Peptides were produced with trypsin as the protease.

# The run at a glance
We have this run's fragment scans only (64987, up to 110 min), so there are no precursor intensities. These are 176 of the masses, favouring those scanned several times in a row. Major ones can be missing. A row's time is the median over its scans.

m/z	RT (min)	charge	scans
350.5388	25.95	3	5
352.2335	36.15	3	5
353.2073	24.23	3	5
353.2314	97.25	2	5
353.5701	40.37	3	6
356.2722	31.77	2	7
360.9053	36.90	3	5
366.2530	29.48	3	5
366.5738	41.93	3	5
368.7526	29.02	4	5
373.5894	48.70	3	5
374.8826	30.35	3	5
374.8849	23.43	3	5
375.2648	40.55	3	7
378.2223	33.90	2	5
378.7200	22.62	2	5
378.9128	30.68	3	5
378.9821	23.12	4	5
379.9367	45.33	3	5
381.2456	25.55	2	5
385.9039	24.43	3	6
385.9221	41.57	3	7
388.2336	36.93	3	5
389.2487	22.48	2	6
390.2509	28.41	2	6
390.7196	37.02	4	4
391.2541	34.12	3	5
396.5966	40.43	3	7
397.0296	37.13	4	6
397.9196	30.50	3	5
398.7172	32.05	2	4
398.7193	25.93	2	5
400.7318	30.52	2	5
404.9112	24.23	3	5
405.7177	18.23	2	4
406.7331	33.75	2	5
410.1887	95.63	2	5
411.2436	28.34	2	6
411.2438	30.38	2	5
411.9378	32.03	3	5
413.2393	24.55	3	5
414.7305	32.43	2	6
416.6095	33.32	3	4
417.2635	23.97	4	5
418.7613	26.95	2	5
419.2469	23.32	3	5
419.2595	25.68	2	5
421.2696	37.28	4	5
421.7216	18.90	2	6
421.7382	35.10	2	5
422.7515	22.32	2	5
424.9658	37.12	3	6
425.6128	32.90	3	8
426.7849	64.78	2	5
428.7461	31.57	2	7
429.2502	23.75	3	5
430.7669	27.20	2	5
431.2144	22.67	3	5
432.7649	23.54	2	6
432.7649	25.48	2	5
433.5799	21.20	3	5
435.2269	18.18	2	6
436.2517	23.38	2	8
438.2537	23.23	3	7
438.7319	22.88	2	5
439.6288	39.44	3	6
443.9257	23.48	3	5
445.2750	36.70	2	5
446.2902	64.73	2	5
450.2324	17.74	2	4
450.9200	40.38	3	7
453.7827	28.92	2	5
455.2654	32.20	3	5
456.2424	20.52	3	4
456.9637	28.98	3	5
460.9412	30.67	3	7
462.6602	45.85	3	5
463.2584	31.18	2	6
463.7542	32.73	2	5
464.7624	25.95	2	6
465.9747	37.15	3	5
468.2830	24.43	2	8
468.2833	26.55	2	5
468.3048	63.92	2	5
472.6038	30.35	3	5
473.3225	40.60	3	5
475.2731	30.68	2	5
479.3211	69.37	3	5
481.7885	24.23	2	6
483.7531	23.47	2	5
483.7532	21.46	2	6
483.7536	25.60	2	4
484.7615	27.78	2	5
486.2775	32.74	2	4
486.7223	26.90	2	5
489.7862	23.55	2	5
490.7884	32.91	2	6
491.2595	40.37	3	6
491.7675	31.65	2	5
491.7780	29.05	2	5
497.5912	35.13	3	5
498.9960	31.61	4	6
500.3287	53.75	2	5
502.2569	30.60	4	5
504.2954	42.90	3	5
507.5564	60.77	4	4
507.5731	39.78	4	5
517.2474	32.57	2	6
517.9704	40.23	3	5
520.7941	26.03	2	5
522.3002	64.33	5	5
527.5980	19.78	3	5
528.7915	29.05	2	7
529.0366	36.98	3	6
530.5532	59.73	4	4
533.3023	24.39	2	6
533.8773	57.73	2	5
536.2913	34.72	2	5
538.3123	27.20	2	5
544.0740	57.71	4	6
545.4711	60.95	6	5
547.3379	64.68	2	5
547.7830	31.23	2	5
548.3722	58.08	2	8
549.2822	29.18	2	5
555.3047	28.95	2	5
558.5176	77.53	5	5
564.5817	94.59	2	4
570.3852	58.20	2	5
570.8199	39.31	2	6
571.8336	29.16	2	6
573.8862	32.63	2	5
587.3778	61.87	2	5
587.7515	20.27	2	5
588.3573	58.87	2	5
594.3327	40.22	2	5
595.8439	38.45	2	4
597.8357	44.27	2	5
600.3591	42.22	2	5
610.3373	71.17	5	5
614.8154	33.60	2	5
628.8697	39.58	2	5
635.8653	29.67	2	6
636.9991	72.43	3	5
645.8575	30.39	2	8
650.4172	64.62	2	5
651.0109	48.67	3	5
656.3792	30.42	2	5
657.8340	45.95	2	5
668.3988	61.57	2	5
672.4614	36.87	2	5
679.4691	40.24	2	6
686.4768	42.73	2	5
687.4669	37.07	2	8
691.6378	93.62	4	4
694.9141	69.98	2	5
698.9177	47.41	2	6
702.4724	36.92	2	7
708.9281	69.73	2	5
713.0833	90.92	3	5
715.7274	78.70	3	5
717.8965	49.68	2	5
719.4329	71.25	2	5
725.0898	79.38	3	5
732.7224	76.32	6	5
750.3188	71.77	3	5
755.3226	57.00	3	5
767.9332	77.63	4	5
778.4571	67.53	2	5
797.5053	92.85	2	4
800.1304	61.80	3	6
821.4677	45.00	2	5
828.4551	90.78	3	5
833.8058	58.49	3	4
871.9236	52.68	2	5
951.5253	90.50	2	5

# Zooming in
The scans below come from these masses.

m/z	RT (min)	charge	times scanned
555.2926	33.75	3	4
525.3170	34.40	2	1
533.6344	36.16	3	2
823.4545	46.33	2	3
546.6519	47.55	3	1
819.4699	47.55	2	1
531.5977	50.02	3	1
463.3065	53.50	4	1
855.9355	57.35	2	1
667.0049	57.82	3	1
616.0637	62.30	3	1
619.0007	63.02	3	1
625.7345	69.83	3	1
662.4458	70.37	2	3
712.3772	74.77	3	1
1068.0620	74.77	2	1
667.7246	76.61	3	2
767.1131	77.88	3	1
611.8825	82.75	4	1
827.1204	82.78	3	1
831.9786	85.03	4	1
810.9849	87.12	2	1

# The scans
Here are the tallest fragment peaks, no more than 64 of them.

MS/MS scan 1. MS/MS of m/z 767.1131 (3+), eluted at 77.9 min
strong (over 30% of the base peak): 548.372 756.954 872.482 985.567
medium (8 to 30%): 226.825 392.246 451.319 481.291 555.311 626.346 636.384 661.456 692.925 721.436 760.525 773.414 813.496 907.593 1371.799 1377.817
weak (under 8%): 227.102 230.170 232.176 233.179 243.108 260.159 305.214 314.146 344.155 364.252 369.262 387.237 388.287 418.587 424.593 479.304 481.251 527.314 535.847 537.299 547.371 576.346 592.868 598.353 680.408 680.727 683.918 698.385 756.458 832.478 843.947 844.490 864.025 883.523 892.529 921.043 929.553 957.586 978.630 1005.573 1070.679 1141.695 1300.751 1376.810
Leading candidate: [+304.2071]-K[+304.2071]GYINSLGALTGGQALQ [0.99]
Labelled peaks: int. GGQ = 243.108; y2 = 260.159; intact tag = 305.214; int. GGQA = 314.146; int. TGGQ = 344.155; b1^2+ = 369.262; b3^2+ = 479.304; b4^2+ = 535.847; b5^2+ = 592.868; b6^2+ = 636.384; b7-H2O^2+ = 683.918; b7^2+ = 692.925; b8^2+ = 721.436; b9^2+ = 756.954; b10^2+ = 813.496; b11^2+ = 864.025; b12-H2O^2+ = 883.523; b12^2+ = 892.529; b13^2+ = 921.043; b4 = 1070.679

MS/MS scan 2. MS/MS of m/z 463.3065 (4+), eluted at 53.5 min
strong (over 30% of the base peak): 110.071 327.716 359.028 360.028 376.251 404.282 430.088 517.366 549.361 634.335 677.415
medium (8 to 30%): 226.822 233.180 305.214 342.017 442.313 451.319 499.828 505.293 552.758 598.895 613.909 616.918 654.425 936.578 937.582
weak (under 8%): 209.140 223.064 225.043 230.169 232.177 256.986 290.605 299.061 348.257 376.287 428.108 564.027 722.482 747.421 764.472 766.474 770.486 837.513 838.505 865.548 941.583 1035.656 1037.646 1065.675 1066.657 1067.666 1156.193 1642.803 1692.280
Leading candidate: [+304.2071]-VIHVVDK[+304.2071]K[+304.2071] [0.99]
Labelled peaks: imm H = 110.071; intact tag = 305.214; b3^2+ = 327.716; a1 = 376.287; b1 = 404.282; y2^2+ = 442.313; y1 = 451.319; y3^2+ = 499.828; b2 = 517.366; y4^2+ = 549.361; y5^2+ = 598.895; b3 = 654.425

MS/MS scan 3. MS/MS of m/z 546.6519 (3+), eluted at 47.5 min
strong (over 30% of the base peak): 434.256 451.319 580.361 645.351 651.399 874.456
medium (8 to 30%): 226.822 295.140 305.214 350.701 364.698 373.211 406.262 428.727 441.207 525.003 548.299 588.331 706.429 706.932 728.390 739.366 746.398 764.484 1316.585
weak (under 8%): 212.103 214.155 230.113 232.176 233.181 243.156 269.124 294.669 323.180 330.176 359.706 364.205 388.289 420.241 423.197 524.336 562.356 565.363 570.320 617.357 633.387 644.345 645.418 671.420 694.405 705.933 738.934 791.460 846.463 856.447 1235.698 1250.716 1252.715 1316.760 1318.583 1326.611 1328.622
Leading candidate: [+304.2071]-EPGGTQLAEK[+304.2071] [0.99]
Labelled peaks: int. PGG = 212.103; int. TQ = 230.113; intact tag = 305.214; a1 = 406.262; b1 = 434.256; int. PGGTQ = 441.207; y1 = 451.319; y2-H2O = 562.356; b3-H2O = 570.320; y2 = 580.361; b3 = 588.331; a4 = 617.357; y3-H2O = 633.387; b4 = 645.351; y3 = 651.399; b5-H2O = 728.390; b5 = 746.398; y4 = 764.484; a6 = 846.463; b6-H2O = 856.447; b6 = 874.456

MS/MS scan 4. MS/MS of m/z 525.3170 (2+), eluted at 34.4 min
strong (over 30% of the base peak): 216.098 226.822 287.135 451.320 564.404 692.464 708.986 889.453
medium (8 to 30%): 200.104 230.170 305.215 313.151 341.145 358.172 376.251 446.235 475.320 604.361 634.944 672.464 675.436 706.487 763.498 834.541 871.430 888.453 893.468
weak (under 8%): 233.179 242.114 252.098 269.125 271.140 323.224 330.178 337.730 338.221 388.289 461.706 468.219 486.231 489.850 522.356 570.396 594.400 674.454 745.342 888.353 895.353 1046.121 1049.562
Leading candidate: TNAAQLK[+304.2071] [0.98]
Labelled peaks: int. AQ = 200.104; b2 = 216.098; b3-H2O = 269.125; int. AAQ = 271.140; b3 = 287.135; intact tag = 305.215; a4 = 330.178; b4-NH3 = 341.145; b4 = 358.172; y1 = 451.320; b5-H2O = 468.219; b5 = 486.231; y2 = 564.404; y3-H2O = 674.454; y3-NH3 = 675.436; y3 = 692.464; y4 = 763.498; y5 = 834.541

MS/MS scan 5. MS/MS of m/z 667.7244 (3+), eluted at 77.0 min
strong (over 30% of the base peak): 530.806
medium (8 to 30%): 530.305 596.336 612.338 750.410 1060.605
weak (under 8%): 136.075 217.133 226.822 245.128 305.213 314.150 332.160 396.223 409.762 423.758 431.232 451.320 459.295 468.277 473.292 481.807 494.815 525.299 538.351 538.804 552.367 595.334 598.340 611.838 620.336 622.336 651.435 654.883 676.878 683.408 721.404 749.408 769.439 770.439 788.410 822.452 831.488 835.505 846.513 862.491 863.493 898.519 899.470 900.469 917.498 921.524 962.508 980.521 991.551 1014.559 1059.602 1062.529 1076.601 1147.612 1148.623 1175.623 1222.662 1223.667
Leading candidate: no peptide assigned

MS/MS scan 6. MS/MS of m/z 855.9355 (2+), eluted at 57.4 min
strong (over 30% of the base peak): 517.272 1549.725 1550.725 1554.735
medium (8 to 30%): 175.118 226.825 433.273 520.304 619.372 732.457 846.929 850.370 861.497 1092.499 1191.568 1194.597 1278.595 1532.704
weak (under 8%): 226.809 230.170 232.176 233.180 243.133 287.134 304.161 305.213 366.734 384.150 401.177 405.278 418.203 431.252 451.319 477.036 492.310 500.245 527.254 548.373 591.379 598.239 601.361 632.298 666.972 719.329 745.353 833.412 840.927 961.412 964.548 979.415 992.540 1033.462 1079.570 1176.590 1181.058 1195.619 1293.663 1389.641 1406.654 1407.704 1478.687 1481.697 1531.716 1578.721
Leading candidate: [+304.2071]-QSVLEMSDVNER [0.99]
Labelled peaks: y1 = 175.118; int. LE = 243.133; y2-NH3 = 287.134; y2 = 304.161; intact tag = 305.213; y3-NH3 = 401.177; a1 = 405.278; y3 = 418.203; b1 = 433.273; a2 = 492.310; y4-NH3 = 500.245; y4 = 517.272; b2 = 520.304; a3 = 591.379; b3-H2O = 601.361; b3 = 619.372; y5 = 632.298; y6 = 719.329; b4 = 732.457; parent-H2O^2+ = 846.929; y7 = 850.370; b5 = 861.497; a6 = 964.548; y8 = 979.415; b6 = 992.540; b7 = 1079.570; y9 = 1092.499; b8-H2O = 1176.590; y10 = 1191.568; b8 = 1194.597; y11 = 1278.595; b9 = 1293.663; b10 = 1407.704

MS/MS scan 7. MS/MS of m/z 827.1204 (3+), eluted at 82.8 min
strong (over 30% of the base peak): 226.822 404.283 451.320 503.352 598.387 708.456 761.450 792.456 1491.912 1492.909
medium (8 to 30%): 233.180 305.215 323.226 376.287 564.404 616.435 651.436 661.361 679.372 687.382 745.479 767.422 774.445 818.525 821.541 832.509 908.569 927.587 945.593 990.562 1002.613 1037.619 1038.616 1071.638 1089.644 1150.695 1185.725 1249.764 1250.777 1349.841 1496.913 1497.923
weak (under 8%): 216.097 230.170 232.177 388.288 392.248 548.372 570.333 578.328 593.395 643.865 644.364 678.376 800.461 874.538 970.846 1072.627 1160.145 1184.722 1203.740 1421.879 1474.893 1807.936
Leading candidate: [+304.2071]-SWTLPTANNTNTIYFK[+304.2071] [0.99]
Labelled peaks: intact tag = 305.215; b1 = 392.248; y1 = 451.320; b2 = 578.328; y2 = 598.387; y8-H2O^2+ = 643.865; y8-H2O^2+ isotope = 644.364; b3-H2O = 661.361; b3 = 679.372; y3 = 761.450; b4-H2O = 774.445; b4 = 792.456; y4 = 874.538; b6 = 990.562; y6 = 1089.644
Looks chimeric with: [+304.2071]-VVLESLGSIK[+304.2071], charge 2, m/z 827.02; its peaks: b2 = 503.352; y2 = 564.404; b3 = 616.435; y3 = 651.436; y4 = 708.456; b4 = 745.479; y5 = 821.541; b5 = 832.509; y6 = 908.569; b6 = 945.593; b7 = 1002.613; y7 = 1037.619; y8 = 1150.695; y9 = 1249.764

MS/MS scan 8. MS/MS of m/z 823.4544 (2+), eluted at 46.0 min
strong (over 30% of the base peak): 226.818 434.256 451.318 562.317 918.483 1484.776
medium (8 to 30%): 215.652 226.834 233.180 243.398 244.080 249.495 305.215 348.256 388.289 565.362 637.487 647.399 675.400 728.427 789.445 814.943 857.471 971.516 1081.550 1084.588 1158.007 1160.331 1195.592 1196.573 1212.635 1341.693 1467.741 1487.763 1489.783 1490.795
Leading candidate: [+304.2071]-EQINQ[+0.9840]YNK[+304.2071] [0.99]
Labelled peaks: intact tag = 305.215; b1 = 434.256; y1 = 451.318; b2 = 562.317; y2 = 565.362; a3 = 647.399; b3 = 675.400; y3 = 728.427; b4 = 789.445; parent-NH3^2+ = 814.943; y4 = 857.471; b5 = 918.483; y5 = 971.516; b6 = 1081.550; y6 = 1084.588; b7 = 1195.592

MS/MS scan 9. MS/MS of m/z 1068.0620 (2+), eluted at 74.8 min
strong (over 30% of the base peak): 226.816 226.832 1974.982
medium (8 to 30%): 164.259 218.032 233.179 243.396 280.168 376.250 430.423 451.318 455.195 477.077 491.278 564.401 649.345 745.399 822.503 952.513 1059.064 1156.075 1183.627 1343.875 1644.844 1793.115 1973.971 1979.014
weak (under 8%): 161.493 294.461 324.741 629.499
Leading candidate: [+304.2071]-ADTGFGVMTEEELK[+304.2071] [0.99]
Labelled peaks: b1 = 376.250; y1 = 451.318; b2 = 491.278; y2 = 564.401; b4 = 649.345; b7 = 952.513; parent-H2O^2+ = 1059.064; y7 = 1183.627; y12 = 1644.844

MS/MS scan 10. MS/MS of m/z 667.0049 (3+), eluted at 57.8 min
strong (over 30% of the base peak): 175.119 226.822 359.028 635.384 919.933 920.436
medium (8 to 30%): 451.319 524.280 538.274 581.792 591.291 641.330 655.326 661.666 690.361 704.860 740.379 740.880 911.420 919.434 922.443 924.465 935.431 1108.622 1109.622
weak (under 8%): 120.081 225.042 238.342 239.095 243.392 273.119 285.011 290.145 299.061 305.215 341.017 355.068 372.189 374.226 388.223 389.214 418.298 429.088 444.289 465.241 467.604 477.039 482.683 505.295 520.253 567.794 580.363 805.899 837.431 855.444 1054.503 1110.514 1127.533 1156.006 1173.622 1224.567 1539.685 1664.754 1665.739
Leading candidate: [+304.2071]-RANENGESFVAMVDR [0.99]
Labelled peaks: imm F = 120.081; y1 = 175.119; y2-NH3 = 273.119; y2 = 290.145; intact tag = 305.215; y3-NH3 = 372.189; b4^2+ = 388.223; y3 = 389.214; b6-NH3^2+ = 465.241; y4 = 520.253; b7^2+ = 538.274; b8^2+ = 581.792; y5 = 591.291; b9^2+ = 655.326; y6 = 690.361; b10^2+ = 704.860; b11^2+ = 740.379; b11^2+ isotope = 740.880; b12^2+ = 805.899; y7 = 837.431; y8 = 924.465; y11 = 1224.567

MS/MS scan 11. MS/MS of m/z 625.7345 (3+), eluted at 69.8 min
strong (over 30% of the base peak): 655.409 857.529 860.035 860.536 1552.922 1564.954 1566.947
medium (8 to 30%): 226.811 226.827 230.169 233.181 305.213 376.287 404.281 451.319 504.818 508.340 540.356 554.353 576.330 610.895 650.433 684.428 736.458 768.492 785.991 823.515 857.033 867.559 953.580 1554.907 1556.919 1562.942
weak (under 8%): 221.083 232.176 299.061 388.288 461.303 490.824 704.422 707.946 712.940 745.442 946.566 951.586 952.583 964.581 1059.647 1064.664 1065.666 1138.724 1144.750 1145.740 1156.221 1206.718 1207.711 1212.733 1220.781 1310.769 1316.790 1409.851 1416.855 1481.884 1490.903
Leading candidate: [+304.2071]-VGDK[+304.2071]VLFGK[+304.2071] [0.99]
Labelled peaks: intact tag = 305.213; a1 = 376.287; b1 = 404.281; y1 = 451.319; b2 = 461.303; b4^2+ = 504.818; y2 = 508.340; b5^2+ = 554.353; b3 = 576.330; b6^2+ = 610.895; y6^2+ = 650.433; y3 = 655.409; b7^2+ = 684.428; b8-NH3^2+ = 704.422; y7^2+ = 707.946; b8^2+ = 712.940; y8^2+ = 736.458; y4 = 768.492; y5 = 867.559; b6 = 1220.781

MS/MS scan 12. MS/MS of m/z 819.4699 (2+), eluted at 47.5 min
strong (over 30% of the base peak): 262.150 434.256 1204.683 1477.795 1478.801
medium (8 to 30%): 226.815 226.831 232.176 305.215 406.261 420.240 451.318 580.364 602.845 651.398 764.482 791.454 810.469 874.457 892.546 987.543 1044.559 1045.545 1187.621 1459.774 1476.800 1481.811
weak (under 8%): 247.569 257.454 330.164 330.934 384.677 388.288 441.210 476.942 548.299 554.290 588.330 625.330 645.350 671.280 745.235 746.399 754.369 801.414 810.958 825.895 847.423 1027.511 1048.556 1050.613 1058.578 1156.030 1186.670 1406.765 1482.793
Same neutral mass as scan 3, in a different charge state and at about the same time. Shared peaks include that scan's b3, b4, b5, b6, y1, y2, y3 and y4.
Leading candidate: [+304.2071]-EPGGTQLAEK[+304.2071] [0.99]
Labelled peaks: intact tag = 305.215; a1 = 406.261; b1 = 434.256; int. PGGTQ = 441.210; y1 = 451.318; int. PGGTQL = 554.290; y2 = 580.364; b3 = 588.330; y9^2+ = 602.845; b4 = 645.350; y3 = 651.398; b5 = 746.399; y4 = 764.482; parent-H2O^2+ = 810.469; parent-NH3^2+ = 810.958; b6 = 874.457; y5 = 892.546; b7 = 987.543; y7 = 1050.613; b8 = 1058.578; y9-H2O = 1186.670; b9 = 1187.621; y9 = 1204.683

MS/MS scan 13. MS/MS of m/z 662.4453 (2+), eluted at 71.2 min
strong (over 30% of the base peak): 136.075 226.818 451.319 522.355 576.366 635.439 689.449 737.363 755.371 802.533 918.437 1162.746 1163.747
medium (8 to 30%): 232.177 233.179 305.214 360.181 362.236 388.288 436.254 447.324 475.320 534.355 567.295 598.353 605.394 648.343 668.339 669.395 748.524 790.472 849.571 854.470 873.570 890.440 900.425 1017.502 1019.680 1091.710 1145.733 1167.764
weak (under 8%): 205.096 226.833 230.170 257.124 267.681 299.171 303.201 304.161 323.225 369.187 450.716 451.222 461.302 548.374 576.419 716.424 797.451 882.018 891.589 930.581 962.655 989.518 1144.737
Leading candidate: [+304.2071]-GITILAK[+304.2071] [0.85] / [+304.2071]-GLTLLAK[+304.2071] [0.10]
Labelled peaks under the best match: intact tag = 305.214; b1 = 362.236; a2 = 447.324; y1 = 451.319; b2 = 475.320; y2 = 522.355; a3 = 548.374; b3 = 576.366; y3 = 635.439; b4 = 689.449; y4 = 748.524; b5 = 802.533; y5 = 849.571; b6 = 873.570; y6 = 962.655

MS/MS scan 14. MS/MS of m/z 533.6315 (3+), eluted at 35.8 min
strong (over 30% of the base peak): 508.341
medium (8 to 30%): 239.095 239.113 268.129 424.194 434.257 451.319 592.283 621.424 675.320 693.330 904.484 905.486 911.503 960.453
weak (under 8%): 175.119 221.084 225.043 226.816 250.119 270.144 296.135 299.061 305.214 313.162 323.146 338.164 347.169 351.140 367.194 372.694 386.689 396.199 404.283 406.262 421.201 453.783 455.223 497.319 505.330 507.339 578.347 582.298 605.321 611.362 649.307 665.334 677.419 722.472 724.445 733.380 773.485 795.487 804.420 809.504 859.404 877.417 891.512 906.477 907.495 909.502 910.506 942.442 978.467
Leading candidate: THGQPATPSTIGK[+304.2071] [0.99]
Labelled peaks: b2 = 239.113; int. PAT = 270.144; b3 = 296.135; intact tag = 305.214; int. HGQ = 323.146; b7-H2O^2+ = 338.164; b7^2+ = 347.169; int. PATP = 367.194; b8-H2O^2+ = 386.689; a4 = 396.199; b4 = 424.194; y1 = 451.319; y6^2+ = 453.783; y2 = 508.341; b6 = 592.283; y3 = 621.424; a7 = 665.334; b7-H2O = 675.320; b7 = 693.330; y4 = 722.472; y5 = 809.504; b9-H2O = 859.404; b9 = 877.417; b10-H2O = 960.453; b10 = 978.467

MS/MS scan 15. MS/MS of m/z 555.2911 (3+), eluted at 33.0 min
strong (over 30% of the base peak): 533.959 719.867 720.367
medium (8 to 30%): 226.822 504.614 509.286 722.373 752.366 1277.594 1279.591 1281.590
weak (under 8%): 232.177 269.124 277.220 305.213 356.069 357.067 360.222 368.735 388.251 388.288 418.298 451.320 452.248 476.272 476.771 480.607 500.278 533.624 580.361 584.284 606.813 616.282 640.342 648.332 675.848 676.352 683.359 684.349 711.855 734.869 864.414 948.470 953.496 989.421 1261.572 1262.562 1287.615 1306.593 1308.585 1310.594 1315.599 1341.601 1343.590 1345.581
Leading candidate: [+304.2071]-M[+15.9949]MESEREK[+304.2071] [0.90]
Labelled peaks: intact tag = 305.213; y3-NH3^2+ = 360.222; y3^2+ = 368.735; y1 = 451.320; b1 = 452.248; y5^2+ = 476.771; parent-CH4SO^3+ = 533.959; y2 = 580.361; y7^2+ = 606.813; b3-CH4SO = 648.332

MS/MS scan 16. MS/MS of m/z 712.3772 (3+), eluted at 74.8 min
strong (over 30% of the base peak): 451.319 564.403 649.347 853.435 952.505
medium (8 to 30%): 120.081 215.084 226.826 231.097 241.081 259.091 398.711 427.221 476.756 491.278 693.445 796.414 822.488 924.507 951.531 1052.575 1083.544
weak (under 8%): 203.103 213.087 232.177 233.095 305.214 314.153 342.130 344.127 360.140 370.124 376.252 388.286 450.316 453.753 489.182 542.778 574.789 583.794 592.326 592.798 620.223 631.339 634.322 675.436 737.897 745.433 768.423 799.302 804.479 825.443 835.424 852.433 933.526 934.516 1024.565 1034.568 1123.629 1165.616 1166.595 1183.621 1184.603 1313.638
The same neutral mass as scan 9, at another charge and at about the same time. Shared peaks include that scan's b1, b2, b4, b7, y1, y2 and y7.
Leading candidate: [+304.2071]-ADTGFGVMTEEELK[+304.2071] [0.99]
Labelled peaks: imm F = 120.081; int. TE-CO = 203.103; int. TE-H2O = 213.087; int. MT-H2O = 215.084; int. TE = 231.097; int. MT = 233.095; int. EE-H2O = 241.081; int. EE = 259.091; intact tag = 305.214; int. TEE-H2O = 342.130; int. TEE = 360.140; b1 = 376.252; y1 = 451.319; int. TEEE = 489.182; b2 = 491.278; y2 = 564.403; y7-NH3^2+ = 583.794; b3 = 592.326; b4-H2O = 631.339; b4 = 649.347; y3-H2O = 675.436; y3 = 693.445; a5 = 768.423; b5 = 796.414; y4-H2O = 804.479; y4 = 822.488; a6 = 825.443; b6-H2O = 835.424; b6 = 853.435; a7 = 924.507; y5-H2O = 933.526; y5 = 951.531; b7 = 952.505; y6-H2O = 1034.568; y6 = 1052.575; b8 = 1083.544; y7-H2O = 1165.616; y7 = 1183.621; b9 = 1184.603; b10 = 1313.638

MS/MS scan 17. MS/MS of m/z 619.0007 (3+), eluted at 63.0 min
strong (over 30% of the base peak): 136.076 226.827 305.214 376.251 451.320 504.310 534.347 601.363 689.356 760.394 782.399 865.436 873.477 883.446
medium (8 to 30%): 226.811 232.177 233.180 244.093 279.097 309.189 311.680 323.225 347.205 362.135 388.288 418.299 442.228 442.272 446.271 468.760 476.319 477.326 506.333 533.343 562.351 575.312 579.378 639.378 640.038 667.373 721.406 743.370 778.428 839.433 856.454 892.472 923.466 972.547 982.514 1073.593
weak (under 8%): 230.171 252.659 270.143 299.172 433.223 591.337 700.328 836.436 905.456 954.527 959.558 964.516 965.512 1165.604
Leading candidate: [+304.2071]-AQYDTVLANEVTAR [0.99]
Labelled peaks: imm Y = 136.076; int. NE = 244.093; int. YD = 279.097; int. LAN = 299.172; intact tag = 305.214; y3 = 347.205; b1 = 376.251; y4 = 446.271; a2 = 476.319; b2 = 504.310; y5 = 575.312; a3 = 639.378; b3 = 667.373; y6 = 689.356; y7-NH3 = 743.370; y7 = 760.394; b4 = 782.399; y8-NH3 = 856.454; b5-H2O = 865.436; y8 = 873.477; b5 = 883.446; y9-H2O = 954.527; y9 = 972.547; b6 = 982.514; y10 = 1073.593

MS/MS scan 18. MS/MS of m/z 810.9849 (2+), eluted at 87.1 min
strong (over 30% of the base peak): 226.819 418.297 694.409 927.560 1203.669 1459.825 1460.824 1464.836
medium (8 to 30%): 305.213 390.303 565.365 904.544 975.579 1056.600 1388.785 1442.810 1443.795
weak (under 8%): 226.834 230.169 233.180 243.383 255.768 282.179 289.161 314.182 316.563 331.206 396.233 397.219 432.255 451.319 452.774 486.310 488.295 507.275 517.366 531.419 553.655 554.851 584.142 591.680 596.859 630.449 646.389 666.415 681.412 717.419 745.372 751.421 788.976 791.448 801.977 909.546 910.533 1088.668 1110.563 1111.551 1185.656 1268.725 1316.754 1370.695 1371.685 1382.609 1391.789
Leading candidate: [+304.2071]-IFEPLALTTGVR [0.99]
Labelled peaks: int. PLA = 282.179; intact tag = 305.213; y3-NH3 = 314.182; y3 = 331.206; a1 = 390.303; b1 = 418.297; y4 = 432.255; b2 = 565.365; y6 = 646.389; a3 = 666.415; b3 = 694.409; y7 = 717.419; parent-H2O^2+ = 801.977; b5 = 904.544; y9-H2O = 909.546; y9-NH3 = 910.533; y9 = 927.560; b6 = 975.579; y10 = 1056.600; b7 = 1088.668; y11-H2O = 1185.656; y11 = 1203.669

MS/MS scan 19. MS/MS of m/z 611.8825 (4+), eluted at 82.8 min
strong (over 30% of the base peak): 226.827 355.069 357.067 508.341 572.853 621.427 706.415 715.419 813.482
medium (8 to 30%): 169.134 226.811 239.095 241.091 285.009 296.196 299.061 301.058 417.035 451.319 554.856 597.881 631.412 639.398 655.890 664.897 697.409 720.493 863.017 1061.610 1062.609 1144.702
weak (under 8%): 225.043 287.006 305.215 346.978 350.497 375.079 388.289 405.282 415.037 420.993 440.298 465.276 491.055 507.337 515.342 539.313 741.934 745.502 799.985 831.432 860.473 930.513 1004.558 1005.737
Leading candidate: [+304.2071]-RLSLVGVDPSTPVVVLGK[+304.2071] [0.99]
Labelled peaks: int. PVV = 296.196; intact tag = 305.215; y1 = 451.319; y2 = 508.341; b7^2+ = 515.342; b8^2+ = 572.853; y3 = 621.427; b10-H2O^2+ = 655.890; b10^2+ = 664.897; b11-H2O^2+ = 706.415; b11^2+ = 715.419; y4 = 720.493; b13^2+ = 813.482; b14^2+ = 863.017; b8 = 1144.702

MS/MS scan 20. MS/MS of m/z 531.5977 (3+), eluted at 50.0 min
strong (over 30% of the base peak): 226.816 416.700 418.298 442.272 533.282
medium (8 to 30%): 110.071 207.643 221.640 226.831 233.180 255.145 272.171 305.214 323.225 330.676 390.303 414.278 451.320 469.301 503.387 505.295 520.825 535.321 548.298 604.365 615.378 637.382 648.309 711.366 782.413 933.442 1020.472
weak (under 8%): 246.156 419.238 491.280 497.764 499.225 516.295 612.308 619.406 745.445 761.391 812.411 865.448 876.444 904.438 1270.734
Leading candidate: [+304.2071]-HMSGDIDNFPR [0.99]
Labelled peaks: imm H = 110.071; b1^2+ = 221.640; y2-NH3 = 255.145; y2 = 272.171; intact tag = 305.214; b3^2+ = 330.676; a1 = 414.278; b5^2+ = 416.700; y3 = 419.238; b1 = 442.272; y4 = 533.282; y5 = 648.309; y6 = 761.391; y8 = 933.442; y9 = 1020.472

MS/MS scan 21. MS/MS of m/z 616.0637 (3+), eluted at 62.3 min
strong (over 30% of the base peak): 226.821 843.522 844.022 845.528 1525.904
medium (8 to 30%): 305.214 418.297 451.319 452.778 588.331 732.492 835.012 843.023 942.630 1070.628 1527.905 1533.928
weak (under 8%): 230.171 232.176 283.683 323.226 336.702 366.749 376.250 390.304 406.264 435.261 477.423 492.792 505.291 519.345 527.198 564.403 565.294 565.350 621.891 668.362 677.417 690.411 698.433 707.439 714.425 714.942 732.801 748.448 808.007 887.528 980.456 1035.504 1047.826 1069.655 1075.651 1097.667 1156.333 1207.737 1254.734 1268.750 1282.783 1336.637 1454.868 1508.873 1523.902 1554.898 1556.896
Leading candidate: [+304.2071]-ITGTARPLPAIK[+304.2071] [0.99]
Labelled peaks: intact tag = 305.214; y4^2+ = 366.749; a1 = 390.304; b1 = 418.297; y1 = 451.319; b6^2+ = 452.778; b7-NH3^2+ = 492.792; b2 = 519.345; y2 = 564.403; b4 = 677.417; b11^2+ = 698.433; y11^2+ = 714.942; y4 = 732.492; b5 = 748.448; b6-NH3 = 887.528; y6 = 942.630; b8-NH3 = 1097.667; b10 = 1282.783

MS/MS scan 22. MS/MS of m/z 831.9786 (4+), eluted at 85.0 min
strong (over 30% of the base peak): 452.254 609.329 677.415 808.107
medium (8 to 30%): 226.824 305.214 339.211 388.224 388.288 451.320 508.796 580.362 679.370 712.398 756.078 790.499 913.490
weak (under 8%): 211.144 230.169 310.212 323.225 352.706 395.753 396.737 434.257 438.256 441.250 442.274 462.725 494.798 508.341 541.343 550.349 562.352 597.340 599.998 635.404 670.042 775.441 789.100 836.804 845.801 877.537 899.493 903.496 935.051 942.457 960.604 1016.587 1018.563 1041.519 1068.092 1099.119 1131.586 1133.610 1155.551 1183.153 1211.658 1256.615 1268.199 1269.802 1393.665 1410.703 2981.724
Leading candidate: [+304.2071]-EMETFVNTHK[+304.2071]PLVMVGILPEK[+304.2071] [0.99]
Labelled peaks: int. PL = 211.144; intact tag = 305.214; int. PLV = 310.212; y3^2+ = 339.211; y4^2+ = 395.753; b1 = 434.257; int. PLVM = 441.250; y1 = 451.320; y2-H2O = 562.352; y2 = 580.362; int. PLVMVG = 597.340; b10^3+ = 609.329; y3 = 677.415; b12^3+ = 679.370; b13^3+ = 712.398; b14^3+ = 756.078; b15^3+ = 789.100; y4 = 790.499; b16^3+ = 808.107; b17^3+ = 845.801; b10^2+ = 913.490; b5 = 942.457; y6 = 960.604; b12^2+ = 1018.563; b6 = 1041.519; b13^2+ = 1068.092; b14^2+ = 1133.610; b15^2+ = 1183.153; b16^2+ = 1211.658; b8 = 1256.615; b17^2+ = 1268.199; b9 = 1393.665

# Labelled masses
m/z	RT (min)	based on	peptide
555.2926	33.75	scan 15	[+304.2071]-M[+15.9949]MESEREK[+304.2071]
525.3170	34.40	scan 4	TNAAQLK[+304.2071]
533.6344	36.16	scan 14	THGQPATPSTIGK[+304.2071]
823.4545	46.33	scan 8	[+304.2071]-EQINQ[+0.9840]YNK[+304.2071]
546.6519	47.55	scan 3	[+304.2071]-EPGGTQLAEK[+304.2071]
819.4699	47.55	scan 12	[+304.2071]-EPGGTQLAEK[+304.2071]
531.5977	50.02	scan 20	[+304.2071]-HMSGDIDNFPR
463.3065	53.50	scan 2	[+304.2071]-VIHVVDK[+304.2071]K[+304.2071]
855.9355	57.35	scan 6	[+304.2071]-QSVLEMSDVNER
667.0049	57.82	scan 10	[+304.2071]-RANENGESFVAMVDR
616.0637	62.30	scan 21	[+304.2071]-ITGTARPLPAIK[+304.2071]
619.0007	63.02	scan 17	[+304.2071]-AQYDTVLANEVTAR
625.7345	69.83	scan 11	[+304.2071]-VGDK[+304.2071]VLFGK[+304.2071]
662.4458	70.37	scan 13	[+304.2071]-GITILAK[+304.2071]
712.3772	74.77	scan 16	[+304.2071]-ADTGFGVMTEEELK[+304.2071]
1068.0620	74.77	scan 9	[+304.2071]-ADTGFGVMTEEELK[+304.2071]
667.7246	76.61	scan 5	unlabelled
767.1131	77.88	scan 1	[+304.2071]-K[+304.2071]GYINSLGALTGGQALQ
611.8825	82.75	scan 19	[+304.2071]-RLSLVGVDPSTPVVVLGK[+304.2071]
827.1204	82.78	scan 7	[+304.2071]-SWTLPTANNTNTIYFK[+304.2071]
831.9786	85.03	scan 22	[+304.2071]-EMETFVNTHK[+304.2071]PLVMVGILPEK[+304.2071]
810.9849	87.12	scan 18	[+304.2071]-IFEPLALTTGVR